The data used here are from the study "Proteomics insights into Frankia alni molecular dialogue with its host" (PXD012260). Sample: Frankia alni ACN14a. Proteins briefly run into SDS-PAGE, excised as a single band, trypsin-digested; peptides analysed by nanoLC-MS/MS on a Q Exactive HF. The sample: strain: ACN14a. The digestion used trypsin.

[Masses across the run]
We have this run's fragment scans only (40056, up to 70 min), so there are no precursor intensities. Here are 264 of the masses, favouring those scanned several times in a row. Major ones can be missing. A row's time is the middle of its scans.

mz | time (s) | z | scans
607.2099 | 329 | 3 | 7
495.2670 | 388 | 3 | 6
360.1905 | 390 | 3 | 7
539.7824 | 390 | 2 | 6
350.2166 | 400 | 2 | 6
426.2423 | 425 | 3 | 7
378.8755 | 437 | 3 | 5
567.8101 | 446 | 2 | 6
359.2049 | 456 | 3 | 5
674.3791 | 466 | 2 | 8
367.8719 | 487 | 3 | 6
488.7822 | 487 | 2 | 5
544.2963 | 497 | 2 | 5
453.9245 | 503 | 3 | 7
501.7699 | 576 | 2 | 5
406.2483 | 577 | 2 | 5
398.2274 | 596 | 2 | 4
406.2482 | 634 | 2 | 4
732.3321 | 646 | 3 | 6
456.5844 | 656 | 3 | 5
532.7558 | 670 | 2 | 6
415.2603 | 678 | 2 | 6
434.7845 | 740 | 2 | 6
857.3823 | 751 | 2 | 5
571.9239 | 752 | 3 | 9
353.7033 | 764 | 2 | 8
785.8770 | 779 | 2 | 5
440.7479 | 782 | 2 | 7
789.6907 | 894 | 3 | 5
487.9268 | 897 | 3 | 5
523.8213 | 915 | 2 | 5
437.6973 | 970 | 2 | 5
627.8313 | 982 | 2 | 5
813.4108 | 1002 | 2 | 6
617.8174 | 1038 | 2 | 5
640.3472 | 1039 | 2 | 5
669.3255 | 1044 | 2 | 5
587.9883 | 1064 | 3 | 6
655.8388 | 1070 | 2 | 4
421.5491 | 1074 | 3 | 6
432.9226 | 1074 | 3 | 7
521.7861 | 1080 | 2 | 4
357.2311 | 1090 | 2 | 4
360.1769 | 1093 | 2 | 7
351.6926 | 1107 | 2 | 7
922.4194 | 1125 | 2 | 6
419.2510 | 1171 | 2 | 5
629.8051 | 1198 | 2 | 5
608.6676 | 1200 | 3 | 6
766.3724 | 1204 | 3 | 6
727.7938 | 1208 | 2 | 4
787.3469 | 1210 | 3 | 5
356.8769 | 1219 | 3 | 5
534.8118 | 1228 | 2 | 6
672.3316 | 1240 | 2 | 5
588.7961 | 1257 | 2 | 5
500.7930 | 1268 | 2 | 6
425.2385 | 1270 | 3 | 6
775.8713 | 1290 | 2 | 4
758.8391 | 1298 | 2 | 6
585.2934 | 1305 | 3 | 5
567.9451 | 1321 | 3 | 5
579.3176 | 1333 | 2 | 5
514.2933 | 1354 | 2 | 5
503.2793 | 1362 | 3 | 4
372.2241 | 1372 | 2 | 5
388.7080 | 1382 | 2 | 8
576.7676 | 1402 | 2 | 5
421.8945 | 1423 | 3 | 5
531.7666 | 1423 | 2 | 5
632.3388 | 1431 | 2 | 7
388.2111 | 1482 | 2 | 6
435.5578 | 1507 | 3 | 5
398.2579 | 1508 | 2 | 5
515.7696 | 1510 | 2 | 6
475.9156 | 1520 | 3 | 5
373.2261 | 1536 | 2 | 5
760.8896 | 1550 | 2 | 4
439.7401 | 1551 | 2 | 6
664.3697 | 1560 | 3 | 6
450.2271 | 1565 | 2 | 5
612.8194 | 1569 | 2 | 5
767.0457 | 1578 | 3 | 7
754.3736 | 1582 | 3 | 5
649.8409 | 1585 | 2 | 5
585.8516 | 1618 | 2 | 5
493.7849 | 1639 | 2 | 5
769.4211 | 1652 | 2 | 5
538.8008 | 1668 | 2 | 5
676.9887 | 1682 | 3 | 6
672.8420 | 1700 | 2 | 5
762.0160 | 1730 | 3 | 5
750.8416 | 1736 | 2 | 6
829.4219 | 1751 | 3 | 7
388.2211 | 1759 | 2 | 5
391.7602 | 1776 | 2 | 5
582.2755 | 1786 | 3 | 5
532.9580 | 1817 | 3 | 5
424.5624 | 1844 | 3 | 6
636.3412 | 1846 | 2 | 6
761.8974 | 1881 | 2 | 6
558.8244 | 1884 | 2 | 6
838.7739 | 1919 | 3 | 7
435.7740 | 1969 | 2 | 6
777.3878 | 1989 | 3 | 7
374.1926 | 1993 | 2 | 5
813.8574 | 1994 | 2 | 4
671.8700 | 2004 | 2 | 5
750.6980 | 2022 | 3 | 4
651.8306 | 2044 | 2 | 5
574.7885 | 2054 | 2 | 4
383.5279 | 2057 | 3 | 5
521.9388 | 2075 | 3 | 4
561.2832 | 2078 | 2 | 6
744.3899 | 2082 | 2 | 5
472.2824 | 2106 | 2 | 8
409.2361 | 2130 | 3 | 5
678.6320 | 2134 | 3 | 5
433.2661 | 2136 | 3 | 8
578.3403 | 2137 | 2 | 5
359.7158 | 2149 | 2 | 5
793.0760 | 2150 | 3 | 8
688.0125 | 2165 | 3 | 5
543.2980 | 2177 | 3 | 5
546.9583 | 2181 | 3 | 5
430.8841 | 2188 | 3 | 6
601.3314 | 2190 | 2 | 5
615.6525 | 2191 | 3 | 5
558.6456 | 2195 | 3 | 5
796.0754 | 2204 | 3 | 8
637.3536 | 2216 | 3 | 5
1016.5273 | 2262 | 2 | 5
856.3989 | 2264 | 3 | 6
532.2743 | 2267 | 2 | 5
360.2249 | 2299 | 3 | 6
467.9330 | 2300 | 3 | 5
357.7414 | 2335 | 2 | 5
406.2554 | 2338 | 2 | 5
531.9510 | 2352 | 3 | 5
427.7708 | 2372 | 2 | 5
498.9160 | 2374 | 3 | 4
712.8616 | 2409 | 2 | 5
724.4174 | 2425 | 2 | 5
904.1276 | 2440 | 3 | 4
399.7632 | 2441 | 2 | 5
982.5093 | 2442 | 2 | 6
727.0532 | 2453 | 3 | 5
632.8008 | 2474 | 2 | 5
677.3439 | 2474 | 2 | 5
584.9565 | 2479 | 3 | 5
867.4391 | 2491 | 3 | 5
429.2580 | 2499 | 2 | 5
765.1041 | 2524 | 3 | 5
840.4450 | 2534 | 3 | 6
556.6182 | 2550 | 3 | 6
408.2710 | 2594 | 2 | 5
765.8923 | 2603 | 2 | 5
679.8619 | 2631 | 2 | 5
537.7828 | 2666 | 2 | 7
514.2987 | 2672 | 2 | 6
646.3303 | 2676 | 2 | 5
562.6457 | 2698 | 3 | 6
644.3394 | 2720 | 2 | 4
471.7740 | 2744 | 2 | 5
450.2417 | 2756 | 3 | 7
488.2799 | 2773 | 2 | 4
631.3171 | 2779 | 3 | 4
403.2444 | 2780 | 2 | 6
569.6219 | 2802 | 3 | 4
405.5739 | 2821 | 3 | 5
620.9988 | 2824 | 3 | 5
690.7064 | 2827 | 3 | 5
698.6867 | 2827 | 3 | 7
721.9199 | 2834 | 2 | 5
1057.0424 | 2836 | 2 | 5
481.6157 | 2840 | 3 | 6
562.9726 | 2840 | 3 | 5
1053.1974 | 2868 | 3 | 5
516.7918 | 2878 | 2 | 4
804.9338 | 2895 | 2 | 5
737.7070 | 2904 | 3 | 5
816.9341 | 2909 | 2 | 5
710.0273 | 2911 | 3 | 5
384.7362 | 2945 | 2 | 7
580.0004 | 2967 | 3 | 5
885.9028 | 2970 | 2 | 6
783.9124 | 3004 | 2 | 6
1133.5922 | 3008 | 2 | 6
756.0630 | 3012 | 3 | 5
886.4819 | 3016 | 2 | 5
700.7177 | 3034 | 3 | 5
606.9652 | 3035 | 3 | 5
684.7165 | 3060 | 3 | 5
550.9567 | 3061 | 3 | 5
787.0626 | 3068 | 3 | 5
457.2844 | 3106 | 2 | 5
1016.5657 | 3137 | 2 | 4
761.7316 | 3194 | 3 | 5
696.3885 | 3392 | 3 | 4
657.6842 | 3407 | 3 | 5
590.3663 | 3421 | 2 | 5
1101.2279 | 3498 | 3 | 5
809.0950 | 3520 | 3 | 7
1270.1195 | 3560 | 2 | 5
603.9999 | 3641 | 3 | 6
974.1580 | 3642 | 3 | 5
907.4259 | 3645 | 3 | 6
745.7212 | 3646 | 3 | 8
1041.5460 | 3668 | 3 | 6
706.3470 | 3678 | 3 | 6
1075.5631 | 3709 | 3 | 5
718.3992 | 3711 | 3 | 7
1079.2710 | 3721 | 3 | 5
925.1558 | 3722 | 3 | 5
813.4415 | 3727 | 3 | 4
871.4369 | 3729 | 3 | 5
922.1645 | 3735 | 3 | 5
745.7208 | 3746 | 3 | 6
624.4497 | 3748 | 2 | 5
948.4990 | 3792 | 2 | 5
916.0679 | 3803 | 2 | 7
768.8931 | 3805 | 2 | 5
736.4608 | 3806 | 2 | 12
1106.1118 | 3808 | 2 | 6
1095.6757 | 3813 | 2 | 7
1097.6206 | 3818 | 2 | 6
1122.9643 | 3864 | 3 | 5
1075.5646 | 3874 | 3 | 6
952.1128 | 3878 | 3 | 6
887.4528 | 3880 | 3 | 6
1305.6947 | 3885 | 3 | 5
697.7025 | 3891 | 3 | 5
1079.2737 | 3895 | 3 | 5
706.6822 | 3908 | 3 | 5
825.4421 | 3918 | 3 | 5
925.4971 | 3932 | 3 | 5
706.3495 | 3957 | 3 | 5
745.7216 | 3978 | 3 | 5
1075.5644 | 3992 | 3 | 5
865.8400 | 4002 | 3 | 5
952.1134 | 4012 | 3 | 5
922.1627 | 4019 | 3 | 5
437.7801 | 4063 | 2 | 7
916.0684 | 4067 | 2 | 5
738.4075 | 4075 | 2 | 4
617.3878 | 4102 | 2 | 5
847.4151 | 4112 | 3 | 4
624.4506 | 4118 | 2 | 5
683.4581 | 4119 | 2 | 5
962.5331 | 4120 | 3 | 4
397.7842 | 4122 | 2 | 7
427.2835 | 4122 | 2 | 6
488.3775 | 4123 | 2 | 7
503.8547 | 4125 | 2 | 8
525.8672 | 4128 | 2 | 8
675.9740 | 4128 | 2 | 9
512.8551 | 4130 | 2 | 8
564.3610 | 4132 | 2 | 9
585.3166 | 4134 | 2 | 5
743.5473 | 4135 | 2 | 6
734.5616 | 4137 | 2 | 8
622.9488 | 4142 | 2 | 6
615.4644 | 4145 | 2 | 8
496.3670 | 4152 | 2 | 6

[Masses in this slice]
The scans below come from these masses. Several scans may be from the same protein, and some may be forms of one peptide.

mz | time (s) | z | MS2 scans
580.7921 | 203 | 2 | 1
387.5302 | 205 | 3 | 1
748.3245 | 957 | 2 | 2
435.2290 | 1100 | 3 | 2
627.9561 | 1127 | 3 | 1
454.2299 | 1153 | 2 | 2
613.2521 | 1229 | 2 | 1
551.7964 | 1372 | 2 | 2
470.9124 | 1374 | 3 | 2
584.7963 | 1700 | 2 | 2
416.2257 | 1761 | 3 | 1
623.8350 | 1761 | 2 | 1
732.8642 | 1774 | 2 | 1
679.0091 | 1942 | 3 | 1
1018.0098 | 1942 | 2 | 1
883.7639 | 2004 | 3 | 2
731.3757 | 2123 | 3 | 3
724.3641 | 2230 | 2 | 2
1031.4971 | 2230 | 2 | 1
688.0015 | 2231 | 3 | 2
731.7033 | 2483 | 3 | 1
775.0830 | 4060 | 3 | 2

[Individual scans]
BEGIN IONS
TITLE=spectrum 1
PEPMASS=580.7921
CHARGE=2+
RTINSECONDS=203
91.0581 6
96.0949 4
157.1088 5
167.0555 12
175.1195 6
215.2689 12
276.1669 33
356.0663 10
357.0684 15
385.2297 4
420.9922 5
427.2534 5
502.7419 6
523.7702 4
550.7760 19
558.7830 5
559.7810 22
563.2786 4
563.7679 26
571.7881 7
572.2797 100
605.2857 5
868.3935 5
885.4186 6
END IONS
Fragment matches:
- 175.1195: y1
- 276.1669: y2
- 605.2857: y5
- 523.7702: y8 2+
- 427.2534: b3
- 885.4186: b7
- 157.1088: y1-H2O
- 868.3935: b7-NH3
- 571.7881: precursor-H2O 2+
- 572.2797: precursor-NH3 2+
Proposed peptide: NRREEAETR, probability 0.99

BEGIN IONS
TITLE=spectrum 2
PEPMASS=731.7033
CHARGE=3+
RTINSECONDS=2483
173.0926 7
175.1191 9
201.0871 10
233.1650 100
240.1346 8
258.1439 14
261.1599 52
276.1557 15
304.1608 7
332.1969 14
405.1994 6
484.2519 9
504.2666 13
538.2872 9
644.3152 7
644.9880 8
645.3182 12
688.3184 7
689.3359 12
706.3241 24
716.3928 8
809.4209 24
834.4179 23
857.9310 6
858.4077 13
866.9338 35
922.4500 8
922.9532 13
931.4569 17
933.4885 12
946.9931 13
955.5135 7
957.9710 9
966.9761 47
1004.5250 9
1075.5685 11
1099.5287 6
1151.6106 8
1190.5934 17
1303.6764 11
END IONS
Fragment matches:
- 276.1557: y2
- 405.1994: y3
- 504.2666: y4
- 706.3241: y6
- 834.4179: y7
- 933.4885: y8
- 1004.5250: y9
- 1075.5685: y10
- 538.2872: y10 2+
- 1190.5934: y11
- 1303.6764: y12
- 716.3928: y13 2+
- 809.4209: y15 2+
- 866.9338: y16 2+
- 931.4569: y17 2+
- 966.9761: y18 2+
- 644.9880: y18 3+
- 261.1599: b2
- 332.1969: b3
- 258.1439: y2-H2O
- 688.3184: y6-H2O
- 857.9310: y16-H2O 2+
- 922.4500: y17-H2O 2+
- 957.9710: y18-H2O 2+
- 233.1650: a2
- 173.0926: internal-AE-CO
- 201.0871: internal-AE
- 645.3182: y18 3+ iso1
- 922.9532: y17-H2O 2+ iso1
Proposed peptide: FLAEN(deam)GEKIDAAVKSDVEEK, probability 0.99

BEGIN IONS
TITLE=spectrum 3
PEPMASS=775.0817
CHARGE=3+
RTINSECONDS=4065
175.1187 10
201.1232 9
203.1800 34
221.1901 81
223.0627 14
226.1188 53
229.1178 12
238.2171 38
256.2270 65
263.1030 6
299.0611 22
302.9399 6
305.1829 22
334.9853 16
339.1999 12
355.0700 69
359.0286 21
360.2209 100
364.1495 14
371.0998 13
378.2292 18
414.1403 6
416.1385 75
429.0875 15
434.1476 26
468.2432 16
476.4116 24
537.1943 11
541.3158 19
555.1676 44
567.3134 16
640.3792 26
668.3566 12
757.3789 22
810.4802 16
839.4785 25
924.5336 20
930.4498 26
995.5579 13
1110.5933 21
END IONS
Fragment matches:
- 305.1829: y3
- 541.3158: y5
- 640.3792: y6
- 810.4802: y8
- 924.5336: y9
- 995.5579: y10
- 1110.5933: y11
- 201.1232: y2-NH3
Proposed peptide: GLPQIEVTFDIDANGIVHVSAK, probability 0.90

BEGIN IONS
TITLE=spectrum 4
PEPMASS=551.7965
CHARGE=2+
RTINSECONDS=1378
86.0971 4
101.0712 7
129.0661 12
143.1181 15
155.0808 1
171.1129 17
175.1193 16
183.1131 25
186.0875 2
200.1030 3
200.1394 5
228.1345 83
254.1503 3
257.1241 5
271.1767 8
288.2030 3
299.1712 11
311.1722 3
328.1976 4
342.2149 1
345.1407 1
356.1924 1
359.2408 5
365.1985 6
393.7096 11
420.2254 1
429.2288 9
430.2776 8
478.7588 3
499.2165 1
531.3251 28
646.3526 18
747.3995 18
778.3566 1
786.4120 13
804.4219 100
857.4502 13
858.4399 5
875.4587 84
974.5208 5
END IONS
Fragment matches:
- 175.1193: y1
- 288.2030: y2
- 359.2408: y3
- 430.2776: y4
- 531.3251: y5
- 646.3526: y6
- 747.3995: y7
- 804.4219: y8
- 875.4587: y9
- 974.5208: y10
- 129.0661: b2
- 228.1345: b3
- 299.1712: b4
- 356.1924: b5
- 271.1767: y2-NH3
- 342.2149: y3-NH3
- 365.1985: y7-H2O 2+
- 786.4120: y8-H2O
- 393.7096: y8-H2O 2+
- 857.4502: y9-H2O
- 858.4399: y9-NH3
- 429.2288: y9-H2O 2+
- 478.7588: y10-H2O 2+
- 101.0712: a2
- 200.1394: a3
- 328.1976: a5
- 143.1181: internal-AV-CO
- 171.1129: internal-AV
- 345.1407: internal-AGTD
- 86.0971: Imm-L/I
Proposed peptide: GAVAGTDTAAIR, probability 0.99

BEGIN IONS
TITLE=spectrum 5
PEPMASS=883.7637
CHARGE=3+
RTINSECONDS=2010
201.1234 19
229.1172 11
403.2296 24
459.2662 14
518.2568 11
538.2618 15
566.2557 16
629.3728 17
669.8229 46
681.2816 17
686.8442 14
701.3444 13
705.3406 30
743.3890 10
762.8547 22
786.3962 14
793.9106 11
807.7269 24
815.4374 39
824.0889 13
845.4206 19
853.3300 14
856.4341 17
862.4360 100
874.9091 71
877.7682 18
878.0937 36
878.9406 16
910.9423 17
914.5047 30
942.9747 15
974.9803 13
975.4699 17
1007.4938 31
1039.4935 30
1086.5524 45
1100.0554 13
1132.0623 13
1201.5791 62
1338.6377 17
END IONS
Fragment matches:
- 403.2296: y3
- 518.2568: y4
- 686.8442: y13 2+
- 743.3890: y14 2+
- 793.9106: y15 2+
- 910.9423: y17 2+
- 974.9803: y18 2+
- 1039.4935: y19 2+
- 1132.0623: y21 2+
- 807.7269: y23 3+
- 845.4206: y24 3+
- 229.1172: b2
- 701.3444: b7
- 878.9406: y17-CH4SO 2+
- 942.9747: y18-CH4SO 2+
- 1007.4938: y19-CH4SO 2+
- 1100.0554: y21-CH4SO 2+
- 201.1234: a2
- 862.4360: precursor-CH4SO 3+
- 877.7682: precursor-H2O 3+
- 878.0937: precursor-NH3 3+
Proposed peptide: DLGTGKEQSM(ox)TITGGSALPRDDIDR, probability 0.90

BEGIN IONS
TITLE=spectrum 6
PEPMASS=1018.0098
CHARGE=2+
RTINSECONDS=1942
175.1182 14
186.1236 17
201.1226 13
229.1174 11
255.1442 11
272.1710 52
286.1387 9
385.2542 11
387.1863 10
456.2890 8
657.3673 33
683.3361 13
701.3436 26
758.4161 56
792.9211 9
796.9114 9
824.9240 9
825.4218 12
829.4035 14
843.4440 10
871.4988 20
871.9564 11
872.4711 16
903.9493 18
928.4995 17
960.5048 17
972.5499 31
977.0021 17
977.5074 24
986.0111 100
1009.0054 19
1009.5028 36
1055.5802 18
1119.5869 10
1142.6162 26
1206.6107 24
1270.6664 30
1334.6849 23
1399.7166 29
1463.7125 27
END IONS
Against scan 5, the neutral mass is about 614.26 Da lighter. The peaks in common include scan 5's b2 and b7. Shifted by that mass, divided by the ion's charge: that scan's y21 2+ to 824.9240 (y16 2+ here).
Fragment matches:
- 175.1182: y1
- 272.1710: y2
- 385.2542: y3
- 456.2890: y4
- 657.3673: y7
- 758.4161: y8
- 871.4988: y9
- 972.5499: y10
- 1119.5869: y11
- 1206.6107: y12
- 1334.6849: y13
- 1463.7125: y14
- 824.9240: y16 2+
- 903.9493: y18 2+
- 960.5048: y19 2+
- 229.1174: b2
- 286.1387: b3
- 387.1863: b4
- 701.3436: b7
- 829.4035: b8
- 255.1442: y2-NH3
- 1055.5802: y11-CH4SO
- 1142.6162: y12-CH4SO
- 1270.6664: y13-CH4SO
- 1399.7166: y14-CH4SO
- 792.9211: y16-CH4SO 2+
- 871.9564: y18-CH4SO 2+
- 928.4995: y19-CH4SO 2+
- 683.3361: b7-H2O
- 201.1226: a2
- 986.0111: precursor-CH4SO 2+
- 1009.0054: precursor-H2O 2+
- 1009.5028: precursor-NH3 2+
- 186.1236: internal-GK
- 825.4218: y16 2+ iso1
Proposed peptide: DLGTGKEQSM(ox)TITGGSALPR, probability 0.99

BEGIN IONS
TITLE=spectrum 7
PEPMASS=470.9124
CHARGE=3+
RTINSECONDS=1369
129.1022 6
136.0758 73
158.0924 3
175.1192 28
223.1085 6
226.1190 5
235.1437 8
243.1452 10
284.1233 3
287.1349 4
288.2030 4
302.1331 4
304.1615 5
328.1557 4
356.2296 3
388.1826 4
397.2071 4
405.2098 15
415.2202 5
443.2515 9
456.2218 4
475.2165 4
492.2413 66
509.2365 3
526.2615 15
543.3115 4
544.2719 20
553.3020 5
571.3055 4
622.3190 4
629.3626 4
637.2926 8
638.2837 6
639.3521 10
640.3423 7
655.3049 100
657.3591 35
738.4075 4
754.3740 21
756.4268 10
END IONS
Fragment matches:
- 175.1192: y1
- 304.1615: y2
- 405.2098: y3
- 492.2413: y4
- 655.3049: y5
- 328.1557: y5 2+
- 754.3740: y6
- 243.1452: b2
- 544.2719: b5
- 657.3591: b6
- 756.4268: b7
- 158.0924: y1-NH3
- 287.1349: y2-NH3
- 388.1826: y3-NH3
- 475.2165: y4-NH3
- 637.2926: y5-H2O
- 638.2837: y5-NH3
- 226.1190: b2-NH3
- 526.2615: b5-H2O
- 639.3521: b6-H2O
- 738.4075: b7-H2O
- 629.3626: a6
- 284.1233: internal-AET-H2O
- 302.1331: internal-AET
- 415.2202: internal-AETL
- 443.2515: internal-ETLV
- 136.0758: Imm-Y
Proposed peptide: NKAETLVYSTER, probability 0.99

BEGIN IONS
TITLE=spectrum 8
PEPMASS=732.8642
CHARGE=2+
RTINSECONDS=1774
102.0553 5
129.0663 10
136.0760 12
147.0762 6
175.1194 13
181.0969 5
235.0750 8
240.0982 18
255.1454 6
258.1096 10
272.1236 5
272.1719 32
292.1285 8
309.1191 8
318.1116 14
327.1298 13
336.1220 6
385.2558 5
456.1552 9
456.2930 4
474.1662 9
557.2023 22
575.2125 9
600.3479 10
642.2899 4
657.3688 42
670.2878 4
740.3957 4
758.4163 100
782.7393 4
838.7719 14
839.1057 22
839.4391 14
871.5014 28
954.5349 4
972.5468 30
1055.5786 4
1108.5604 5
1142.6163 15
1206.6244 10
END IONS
Fragment matches:
- 175.1194: y1
- 272.1719: y2
- 385.2558: y3
- 456.2930: y4
- 600.3479: y6
- 657.3688: y7
- 758.4163: y8
- 871.5014: y9
- 972.5468: y10
- 1206.6244: y12
- 258.1096: b2
- 255.1454: y2-NH3
- 954.5349: y10-H2O
- 1142.6163: y12-CH4SO
- 240.0982: b2-H2O
- 327.1298: b3-H2O
- 474.1662: b4-H2O
- 575.2125: b5-H2O
- 102.0553: a1
- 235.0750: internal-SM(ox)
- 318.1116: internal-SM(ox)T-H2O
- 336.1220: internal-SM(ox)T
Proposed peptide: EQSM(ox)TITGGSALPR selected as M+1, probability 0.99

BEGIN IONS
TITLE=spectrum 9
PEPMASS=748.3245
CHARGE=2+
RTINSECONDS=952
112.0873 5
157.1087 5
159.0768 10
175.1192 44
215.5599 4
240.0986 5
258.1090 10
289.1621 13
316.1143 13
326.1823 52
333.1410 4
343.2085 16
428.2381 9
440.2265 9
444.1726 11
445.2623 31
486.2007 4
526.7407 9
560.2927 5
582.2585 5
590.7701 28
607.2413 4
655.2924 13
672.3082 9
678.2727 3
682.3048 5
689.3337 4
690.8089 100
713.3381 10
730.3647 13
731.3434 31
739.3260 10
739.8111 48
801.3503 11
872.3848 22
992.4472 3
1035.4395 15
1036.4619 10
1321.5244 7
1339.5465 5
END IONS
Fragment matches:
- 175.1192: y1
- 289.1621: y2
- 445.2623: y3
- 560.2927: y4
- 689.3337: y5
- 526.7407: y8 2+
- 590.7701: y9 2+
- 655.2924: y10 2+
- 690.8089: y11 2+
- 316.1143: b3
- 444.1726: b4
- 607.2413: b5
- 678.2727: b6
- 1321.5244: b11
- 157.1087: y1-H2O
- 428.2381: y3-NH3
- 672.3082: y5-NH3
- 801.3503: y6-NH3
- 872.3848: y7-NH3
- 582.2585: y9-NH3 2+
- 159.0768: a2
- 739.3260: precursor-H2O 2+
- 739.8111: precursor-NH3 2+
- 240.0986: internal-EQ-H2O
- 258.1090: internal-EQ
- 112.0873: Imm-R-NH3
Proposed peptide: DAEQYAEEDRNR, probability 0.99

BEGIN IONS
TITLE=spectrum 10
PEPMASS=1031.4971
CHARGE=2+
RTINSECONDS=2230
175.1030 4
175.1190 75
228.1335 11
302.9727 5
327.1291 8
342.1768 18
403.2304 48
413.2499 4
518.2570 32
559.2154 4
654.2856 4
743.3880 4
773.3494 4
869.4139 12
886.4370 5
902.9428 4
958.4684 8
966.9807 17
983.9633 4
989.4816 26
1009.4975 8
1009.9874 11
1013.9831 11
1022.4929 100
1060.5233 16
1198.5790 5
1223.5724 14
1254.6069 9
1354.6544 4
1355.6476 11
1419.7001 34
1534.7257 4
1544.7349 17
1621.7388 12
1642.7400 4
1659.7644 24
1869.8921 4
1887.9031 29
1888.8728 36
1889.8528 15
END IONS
Relative to scan 5, this peptide measures about 587.29 Da lighter. Shared peaks include scan 5's y3, y4 and y14 2+.
Fragment matches:
- 175.1190: y1
- 403.2304: y3
- 518.2570: y4
- 886.4370: y7
- 743.3880: y14 2+
- 902.9428: y17 2+
- 966.9807: y18 2+
- 1544.7349: b15
- 1659.7644: b16
- 869.4139: y7-NH3
- 1254.6069: y12-NH3
- 1355.6476: y13-NH3
- 958.4684: y18-NH3 2+
- 327.1291: b3-H2O
- 559.2154: b5-H2O
- 773.3494: b7-H2O
- 1642.7400: b16-NH3
- 1022.4929: precursor-H2O 2+
Proposed peptide: EQSMTITGGSALPRDDIDR, probability 0.90

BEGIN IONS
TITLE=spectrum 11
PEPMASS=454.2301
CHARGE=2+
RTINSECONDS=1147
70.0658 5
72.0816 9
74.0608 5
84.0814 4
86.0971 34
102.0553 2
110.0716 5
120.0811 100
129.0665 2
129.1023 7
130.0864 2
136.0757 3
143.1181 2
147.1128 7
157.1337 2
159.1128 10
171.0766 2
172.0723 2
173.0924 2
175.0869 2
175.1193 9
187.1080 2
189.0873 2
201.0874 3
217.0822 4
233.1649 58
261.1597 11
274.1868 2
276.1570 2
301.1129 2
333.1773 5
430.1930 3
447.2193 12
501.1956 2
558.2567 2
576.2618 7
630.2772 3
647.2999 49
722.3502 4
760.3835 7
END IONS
Fragment matches:
- 147.1128: y1
- 276.1570: y2
- 333.1773: y3
- 447.2193: y4
- 576.2618: y5
- 647.2999: y6
- 760.3835: y7
- 261.1597: b2
- 129.1023: y1-H2O
- 130.0864: y1-NH3
- 430.1930: y4-NH3
- 630.2772: y6-NH3
- 558.2567: b5-NH3
- 233.1649: a2
- 172.0723: internal-NG
- 173.0924: internal-AE-CO
- 201.0874: internal-AE
- 301.1129: internal-ENG
- 84.0814: Imm-K-NH3
- 86.0971: Imm-L/I
- 102.0553: Imm-E
- 120.0811: Imm-F
Proposed peptide: FLAENGEK, probability 0.99

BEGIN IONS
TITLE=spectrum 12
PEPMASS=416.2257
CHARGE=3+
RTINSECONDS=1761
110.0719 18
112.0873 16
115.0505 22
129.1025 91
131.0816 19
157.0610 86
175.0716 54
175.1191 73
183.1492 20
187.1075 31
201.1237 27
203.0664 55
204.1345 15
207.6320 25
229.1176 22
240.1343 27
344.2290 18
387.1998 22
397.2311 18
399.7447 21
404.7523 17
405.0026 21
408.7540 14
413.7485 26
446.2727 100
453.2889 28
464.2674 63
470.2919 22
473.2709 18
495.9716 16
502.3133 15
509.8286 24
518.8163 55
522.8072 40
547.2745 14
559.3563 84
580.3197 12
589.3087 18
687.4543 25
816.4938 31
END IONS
Fragment matches:
- 175.1191: y1
- 446.2727: y4
- 559.3563: y5
- 687.4543: y6
- 344.2290: y6 2+
- 816.4938: y7
- 408.7540: y7 2+
- 473.2709: y8 2+
- 522.8072: y9 2+
- 580.3197: y10 2+
- 203.0664: b2
- 399.7447: y7-H2O 2+
- 464.2674: y8-H2O 2+
- 175.0716: a2
- 201.1237: internal-VE-CO
- 229.1176: internal-VE
- 112.0873: Imm-R-NH3
Proposed peptide: SDVEEKLGTLR, probability 0.99

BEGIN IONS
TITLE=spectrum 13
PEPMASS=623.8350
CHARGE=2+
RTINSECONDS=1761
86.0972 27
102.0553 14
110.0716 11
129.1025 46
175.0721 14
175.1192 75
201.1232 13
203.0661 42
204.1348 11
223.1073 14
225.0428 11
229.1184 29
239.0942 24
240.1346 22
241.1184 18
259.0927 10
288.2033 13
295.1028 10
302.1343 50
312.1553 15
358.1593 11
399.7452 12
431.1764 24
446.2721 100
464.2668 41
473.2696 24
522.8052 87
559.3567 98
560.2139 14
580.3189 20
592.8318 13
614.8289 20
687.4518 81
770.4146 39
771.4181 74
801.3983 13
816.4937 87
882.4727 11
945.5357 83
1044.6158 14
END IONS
Same neutral mass as scan 12, at another charge and at about the same time. Shared peaks include scan 12's y1, y4, y5, y6, y7, y8 2+, y9 2+ and y10 2+.
Fragment matches:
- 175.1192: y1
- 288.2033: y2
- 446.2721: y4
- 559.3567: y5
- 687.4518: y6
- 816.4937: y7
- 945.5357: y8
- 473.2696: y8 2+
- 522.8052: y9 2+
- 580.3189: y10 2+
- 203.0661: b2
- 302.1343: b3
- 431.1764: b4
- 560.2139: b5
- 801.3983: b7
- 399.7452: y7-H2O 2+
- 464.2668: y8-H2O 2+
- 175.0721: a2
- 614.8289: precursor-H2O 2+
- 201.1232: internal-VE-CO
- 229.1184: internal-VE
- 259.0927: internal-EE
- 358.1593: internal-VEE
- 86.0972: Imm-L/I
- 102.0553: Imm-E
Proposed peptide: SDVEEKLGTLR, probability 0.99

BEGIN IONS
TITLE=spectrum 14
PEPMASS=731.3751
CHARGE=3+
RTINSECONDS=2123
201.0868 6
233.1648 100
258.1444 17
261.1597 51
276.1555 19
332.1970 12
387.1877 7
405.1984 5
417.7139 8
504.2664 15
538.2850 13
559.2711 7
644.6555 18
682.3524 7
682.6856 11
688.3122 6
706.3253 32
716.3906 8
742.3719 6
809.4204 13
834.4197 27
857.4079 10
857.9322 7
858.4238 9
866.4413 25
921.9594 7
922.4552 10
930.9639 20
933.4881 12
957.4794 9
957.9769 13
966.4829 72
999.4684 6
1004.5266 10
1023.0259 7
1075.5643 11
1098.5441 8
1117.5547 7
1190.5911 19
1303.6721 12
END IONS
Compared with scan 2, the neutral mass is about 0.98 Da lighter. The peaks in common include scan 2's y8, y9, y10, y10 2+, y11, y12, y13 2+ and y15 2+. Moved by the same mass, divided by the ion's charge: that scan's y16 2+ to 866.4413, y17 2+ to 930.9639, y18 2+ to 966.4829, y18 3+ to 644.6555.
Fragment matches:
- 276.1555: y2
- 405.1984: y3
- 504.2664: y4
- 706.3253: y6
- 834.4197: y7
- 417.7139: y7 2+
- 933.4881: y8
- 1004.5266: y9
- 1075.5643: y10
- 538.2850: y10 2+
- 1190.5911: y11
- 1303.6721: y12
- 716.3906: y13 2+
- 809.4204: y15 2+
- 866.4413: y16 2+
- 930.9639: y17 2+
- 966.4829: y18 2+
- 644.6555: y18 3+
- 1023.0259: y19 2+
- 682.3524: y19 3+
- 261.1597: b2
- 332.1970: b3
- 1117.5547: b10
- 258.1444: y2-H2O
- 387.1877: y3-H2O
- 688.3122: y6-H2O
- 857.9322: y16-NH3 2+
- 921.9594: y17-H2O 2+
- 922.4552: y17-NH3 2+
- 957.4794: y18-H2O 2+
- 957.9769: y18-NH3 2+
- 233.1648: a2
- 201.0868: internal-AE
- 682.6856: y19 3+ iso1
Proposed peptide: FLAENGEKIDAAVKSDVEEK, probability 0.99

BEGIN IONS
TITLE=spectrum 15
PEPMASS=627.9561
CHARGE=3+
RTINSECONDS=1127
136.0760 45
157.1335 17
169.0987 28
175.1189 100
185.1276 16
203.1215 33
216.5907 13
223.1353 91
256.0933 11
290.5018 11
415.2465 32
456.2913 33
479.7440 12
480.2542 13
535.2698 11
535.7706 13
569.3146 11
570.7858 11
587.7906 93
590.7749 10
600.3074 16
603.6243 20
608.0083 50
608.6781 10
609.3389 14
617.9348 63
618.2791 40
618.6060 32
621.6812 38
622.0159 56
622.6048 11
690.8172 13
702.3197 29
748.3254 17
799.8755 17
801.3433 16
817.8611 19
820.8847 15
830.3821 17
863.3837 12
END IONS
Against scan 9, this peptide measures about 386.21 Da heavier. Recurring here: scan 9's y1, y9 2+ and y11 2+. Moved by the same mass: that scan's b3 to 702.3197 (b6 here), b4 to 830.3821 (b7 here).
Fragment matches:
- 175.1189: y1
- 223.1353: y3 2+
- 590.7749: y9 2+
- 690.8172: y11 2+
- 748.3254: y12 2+
- 702.3197: b6
- 830.3821: b7
- 801.3433: y6-NH3
- 817.8611: y13-NH3 2+
- 203.1215: a2
- 136.0760: Imm-Y
Proposed peptide: MVRDAEQYAEEDRNR, probability 0.90

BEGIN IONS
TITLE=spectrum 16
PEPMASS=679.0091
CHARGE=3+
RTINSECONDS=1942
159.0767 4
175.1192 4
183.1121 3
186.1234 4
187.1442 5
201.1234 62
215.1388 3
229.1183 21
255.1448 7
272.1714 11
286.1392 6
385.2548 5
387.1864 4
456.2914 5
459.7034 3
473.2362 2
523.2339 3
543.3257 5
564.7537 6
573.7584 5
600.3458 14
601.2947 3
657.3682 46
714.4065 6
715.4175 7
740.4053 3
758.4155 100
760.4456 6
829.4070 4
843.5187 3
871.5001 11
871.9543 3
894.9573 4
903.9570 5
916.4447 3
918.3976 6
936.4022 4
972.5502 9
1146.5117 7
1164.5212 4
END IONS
The same neutral mass as scan 6, at another charge and at about the same time. Recurring here: scan 6's y2, y3, y4, y7, y8, y9, y10 and y18 2+.
Fragment matches:
- 175.1192: y1
- 272.1714: y2
- 385.2548: y3
- 456.2914: y4
- 543.3257: y5
- 600.3458: y6
- 657.3682: y7
- 758.4155: y8
- 871.5001: y9
- 972.5502: y10
- 903.9570: y18 2+
- 229.1183: b2
- 286.1392: b3
- 387.1864: b4
- 829.4070: b8
- 916.4447: b9
- 1164.5212: b11
- 255.1448: y2-NH3
- 740.4053: y8-H2O
- 871.9543: y18-CH4SO 2+
- 894.9573: y18-H2O 2+
- 523.2339: b10-H2O 2+
- 1146.5117: b11-H2O
- 573.7584: b11-H2O 2+
- 201.1234: a2
- 159.0767: internal-GT
- 186.1234: internal-GK
- 187.1442: internal-TI-CO
- 215.1388: internal-TI
- 473.2362: internal-KEQS
Proposed peptide: DLGTGKEQSM(ox)TITGGSALPR, probability 0.99

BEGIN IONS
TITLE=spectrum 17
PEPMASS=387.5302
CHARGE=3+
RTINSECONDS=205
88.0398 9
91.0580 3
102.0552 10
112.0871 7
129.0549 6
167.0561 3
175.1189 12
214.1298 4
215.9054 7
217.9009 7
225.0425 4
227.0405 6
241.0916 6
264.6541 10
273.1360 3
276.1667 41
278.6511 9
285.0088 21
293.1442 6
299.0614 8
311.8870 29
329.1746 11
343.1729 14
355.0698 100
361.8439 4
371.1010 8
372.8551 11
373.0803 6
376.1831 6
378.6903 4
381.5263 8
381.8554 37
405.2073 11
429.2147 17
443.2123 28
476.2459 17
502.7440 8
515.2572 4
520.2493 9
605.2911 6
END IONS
The same neutral mass as scan 1, at another charge and at about the same time. Shared peaks include scan 1's y1, y2 and y5.
Fragment matches:
- 175.1189: y1
- 276.1667: y2
- 405.2073: y3
- 476.2459: y4
- 605.2911: y5
- 214.1298: b3 2+
- 278.6511: b4 2+
- 343.1729: b5 2+
- 378.6903: b6 2+
- 443.2123: b7 2+
- 515.2572: y8-NH3 2+
- 381.5263: precursor-H2O 3+
- 381.8554: precursor-NH3 3+
- 102.0552: Imm-E
- 112.0871: Imm-R-NH3
Proposed peptide: NRREEAETR, probability 0.99

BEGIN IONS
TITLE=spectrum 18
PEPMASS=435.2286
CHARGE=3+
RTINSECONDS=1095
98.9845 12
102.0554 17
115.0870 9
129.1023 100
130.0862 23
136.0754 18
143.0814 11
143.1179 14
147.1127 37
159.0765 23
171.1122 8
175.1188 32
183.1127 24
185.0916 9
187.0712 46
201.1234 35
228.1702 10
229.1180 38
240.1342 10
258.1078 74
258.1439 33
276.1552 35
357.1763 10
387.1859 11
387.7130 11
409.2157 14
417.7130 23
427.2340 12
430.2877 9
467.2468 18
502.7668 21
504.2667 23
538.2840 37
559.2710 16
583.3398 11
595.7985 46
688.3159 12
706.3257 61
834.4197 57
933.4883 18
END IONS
Against scan 14, the neutral mass is about 888.44 Da lighter. The peaks in common include that scan's y2, y4, y6, y7, y7 2+, y8 and y10 2+. Moved by the same mass: that scan's b10 to 229.1180 (b2 here).
Fragment matches:
- 147.1127: y1
- 276.1552: y2
- 504.2667: y4
- 706.3257: y6
- 834.4197: y7
- 417.7130: y7 2+
- 933.4883: y8
- 467.2468: y8 2+
- 502.7668: y9 2+
- 538.2840: y10 2+
- 595.7985: y11 2+
- 229.1180: b2
- 129.1023: y1-H2O
- 130.0862: y1-NH3
- 258.1439: y2-H2O
- 387.1859: y3-H2O
- 688.3159: y6-H2O
- 201.1234: a2
- 115.0870: internal-AA-CO
- 143.0814: internal-AA
- 143.1179: internal-AV-CO
- 159.0765: internal-DA-CO
- 171.1122: internal-AV
- 187.0712: internal-DA
- 228.1702: internal-VK
- 258.1078: internal-DAA
- 357.1763: internal-DAAV
- 102.0554: Imm-E
Proposed peptide: IDAAVKSDVEEK, probability 0.99

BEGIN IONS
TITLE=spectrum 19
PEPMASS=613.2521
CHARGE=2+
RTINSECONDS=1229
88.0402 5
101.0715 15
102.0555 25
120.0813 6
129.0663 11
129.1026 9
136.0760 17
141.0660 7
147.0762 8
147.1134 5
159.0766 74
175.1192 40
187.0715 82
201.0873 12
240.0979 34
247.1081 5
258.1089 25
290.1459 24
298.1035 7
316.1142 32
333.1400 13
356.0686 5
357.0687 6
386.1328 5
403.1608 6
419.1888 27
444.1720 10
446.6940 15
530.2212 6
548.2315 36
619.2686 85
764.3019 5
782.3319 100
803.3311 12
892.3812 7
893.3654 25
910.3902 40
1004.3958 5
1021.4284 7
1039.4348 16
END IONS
Compared with scan 9, this peptide measures about 270.14 Da lighter. Recurring here: scan 9's b3, b4 and y1. Shifted by that mass: that scan's y4 to 290.1459 (y2 here), y5 to 419.1888 (y3 here).
Fragment matches:
- 175.1192: y1
- 290.1459: y2
- 419.1888: y3
- 548.2315: y4
- 619.2686: y5
- 782.3319: y6
- 910.3902: y7
- 1039.4348: y8
- 187.0715: b2
- 316.1142: b3
- 444.1720: b4
- 530.2212: y4-H2O
- 892.3812: y7-H2O
- 893.3654: y7-NH3
- 446.6940: y7-H2O 2+
- 1021.4284: y8-H2O
- 298.1035: b3-H2O
- 88.0402: a1
- 159.0766: a2
- 201.0873: internal-AE
- 240.0979: internal-EQ-H2O
- 258.1089: internal-EQ
- 101.0715: Imm-Q
- 102.0555: Imm-E
- 136.0760: Imm-Y
Proposed peptide: DAEQYAEEDR, probability 0.99

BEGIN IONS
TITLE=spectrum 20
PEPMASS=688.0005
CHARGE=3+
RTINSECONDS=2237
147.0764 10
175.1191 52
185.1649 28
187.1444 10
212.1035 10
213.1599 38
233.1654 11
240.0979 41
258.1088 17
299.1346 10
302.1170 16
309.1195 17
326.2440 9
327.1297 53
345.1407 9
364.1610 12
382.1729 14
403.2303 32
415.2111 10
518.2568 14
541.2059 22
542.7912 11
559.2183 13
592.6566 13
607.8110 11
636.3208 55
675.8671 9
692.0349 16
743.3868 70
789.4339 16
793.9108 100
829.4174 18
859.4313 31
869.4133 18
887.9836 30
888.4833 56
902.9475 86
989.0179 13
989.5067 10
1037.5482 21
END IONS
Same neutral mass as scan 10, in a different charge state and at about the same time. Shared peaks include scan 10's y1, y3, y4, y14 2+ and y17 2+.
Fragment matches:
- 175.1191: y1
- 403.2303: y3
- 518.2568: y4
- 607.8110: y11 2+
- 636.3208: y12 2+
- 743.3868: y14 2+
- 793.9108: y15 2+
- 859.4313: y16 2+
- 902.9475: y17 2+
- 258.1088: b2
- 345.1407: b3
- 869.4133: y7-NH3
- 240.0979: b2-H2O
- 327.1297: b3-H2O
- 559.2183: b5-H2O
Proposed peptide: EQSMTITGGSALPRDDIDR, probability 0.99

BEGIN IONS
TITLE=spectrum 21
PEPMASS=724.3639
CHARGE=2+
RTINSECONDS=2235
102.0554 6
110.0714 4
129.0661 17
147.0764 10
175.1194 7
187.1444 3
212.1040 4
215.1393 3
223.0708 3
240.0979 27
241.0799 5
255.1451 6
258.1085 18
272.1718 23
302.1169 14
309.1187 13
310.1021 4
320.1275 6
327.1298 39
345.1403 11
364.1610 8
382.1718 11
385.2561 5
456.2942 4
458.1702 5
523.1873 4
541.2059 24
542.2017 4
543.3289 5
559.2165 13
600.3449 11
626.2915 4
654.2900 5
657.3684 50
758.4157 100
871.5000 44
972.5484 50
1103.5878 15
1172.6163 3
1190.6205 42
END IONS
Relative to scan 20, this peptide measures about 614.27 Da lighter. Recurring here: that scan's b2, b3 and y1.
Fragment matches:
- 175.1194: y1
- 272.1718: y2
- 385.2561: y3
- 456.2942: y4
- 543.3289: y5
- 600.3449: y6
- 657.3684: y7
- 758.4157: y8
- 871.5000: y9
- 972.5484: y10
- 1103.5878: y11
- 1190.6205: y12
- 258.1085: b2
- 345.1403: b3
- 255.1451: y2-NH3
- 1172.6163: y12-H2O
- 240.0979: b2-H2O
- 241.0799: b2-NH3
- 327.1298: b3-H2O
- 458.1702: b4-H2O
- 559.2165: b5-H2O
- 102.0554: a1
- 187.1444: internal-TI-CO
- 215.1393: internal-TI
- 302.1169: internal-SMT-H2O
- 320.1275: internal-SMT
Proposed peptide: EQSMTITGGSALPR, probability 0.99

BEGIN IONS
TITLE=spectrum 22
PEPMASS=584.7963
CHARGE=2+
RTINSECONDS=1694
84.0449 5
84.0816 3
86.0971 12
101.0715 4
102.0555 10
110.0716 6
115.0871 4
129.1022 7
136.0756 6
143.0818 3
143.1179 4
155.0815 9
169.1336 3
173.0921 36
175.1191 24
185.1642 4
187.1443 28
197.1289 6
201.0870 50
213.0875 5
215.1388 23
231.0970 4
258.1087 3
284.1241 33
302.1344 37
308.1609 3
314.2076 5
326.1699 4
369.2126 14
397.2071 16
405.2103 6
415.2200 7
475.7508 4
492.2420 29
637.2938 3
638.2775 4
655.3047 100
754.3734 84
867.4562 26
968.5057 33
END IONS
Against scan 7, the neutral mass is about 242.14 Da lighter. Recurring here: that scan's y1, y3, y4, y5 and y6. Shifted by that mass: scan 7's b5 to 302.1344 (b3 here), b6 to 415.2200 (b4 here).
Fragment matches:
- 175.1191: y1
- 405.2103: y3
- 492.2420: y4
- 655.3047: y5
- 754.3734: y6
- 867.4562: y7
- 968.5057: y8
- 201.0870: b2
- 302.1344: b3
- 415.2200: b4
- 637.2938: y5-H2O
- 638.2775: y5-NH3
- 475.7508: y8-H2O 2+
- 284.1241: b3-H2O
- 397.2071: b4-H2O
- 173.0921: a2
- 187.1443: internal-TL-CO
- 197.1289: internal-TL-H2O
- 213.0875: internal-ET-H2O
- 215.1388: internal-TL
- 231.0970: internal-ET
- 314.2076: internal-TLV
- 84.0449: Imm-E-H2O
- 86.0971: Imm-L/I
- 102.0555: Imm-E
- 136.0756: Imm-Y
Proposed peptide: AETLVYSTER, probability 0.99

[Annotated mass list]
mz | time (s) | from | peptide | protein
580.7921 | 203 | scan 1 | NRREEAETR | dnaK
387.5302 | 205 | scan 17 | NRREEAETR | dnaK
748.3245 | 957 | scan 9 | DAEQYAEEDRNR | dnaK
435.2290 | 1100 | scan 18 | IDAAVKSDVEEK | dnaK
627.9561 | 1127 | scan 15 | MVRDAEQYAEEDRNR | dnaK
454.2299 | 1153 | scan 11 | FLAENGEK | dnaK
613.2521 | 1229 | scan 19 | DAEQYAEEDR | dnaK
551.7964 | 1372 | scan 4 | GAVAGTDTAAIR | dnaK
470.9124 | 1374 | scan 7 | NKAETLVYSTER | dnaK
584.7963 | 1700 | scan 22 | AETLVYSTER | dnaK
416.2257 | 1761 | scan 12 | SDVEEKLGTLR | dnaK
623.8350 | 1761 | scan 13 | SDVEEKLGTLR | dnaK
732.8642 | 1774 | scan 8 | EQSM(ox)TITGGSALPR selected as M+1 | dnaK
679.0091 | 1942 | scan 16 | DLGTGKEQSM(ox)TITGGSALPR | dnaK
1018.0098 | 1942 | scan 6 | DLGTGKEQSM(ox)TITGGSALPR | dnaK
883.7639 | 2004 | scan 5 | DLGTGKEQSM(ox)TITGGSALPRDDIDR | dnaK
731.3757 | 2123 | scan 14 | FLAENGEKIDAAVKSDVEEK | dnaK
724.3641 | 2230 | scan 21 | EQSMTITGGSALPR | dnaK
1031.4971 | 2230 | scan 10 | EQSMTITGGSALPRDDIDR | dnaK
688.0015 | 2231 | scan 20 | EQSMTITGGSALPRDDIDR | dnaK
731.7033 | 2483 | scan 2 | FLAEN(deam)GEKIDAAVKSDVEEK | dnaK
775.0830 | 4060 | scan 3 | GLPQIEVTFDIDANGIVHVSAK | dnaK

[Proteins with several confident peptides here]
- Scans 1, 2, 3, 4, 5, 6, 7, 8, 9, 10, 11, 12, 13, 14, 15, 16, 17, 18, 19, 20, 21 and 22: 16 peptides of Chaperone protein DnaK (dnaK, Q0RBC4). These scans cover residues 441-558 of its 609 residues.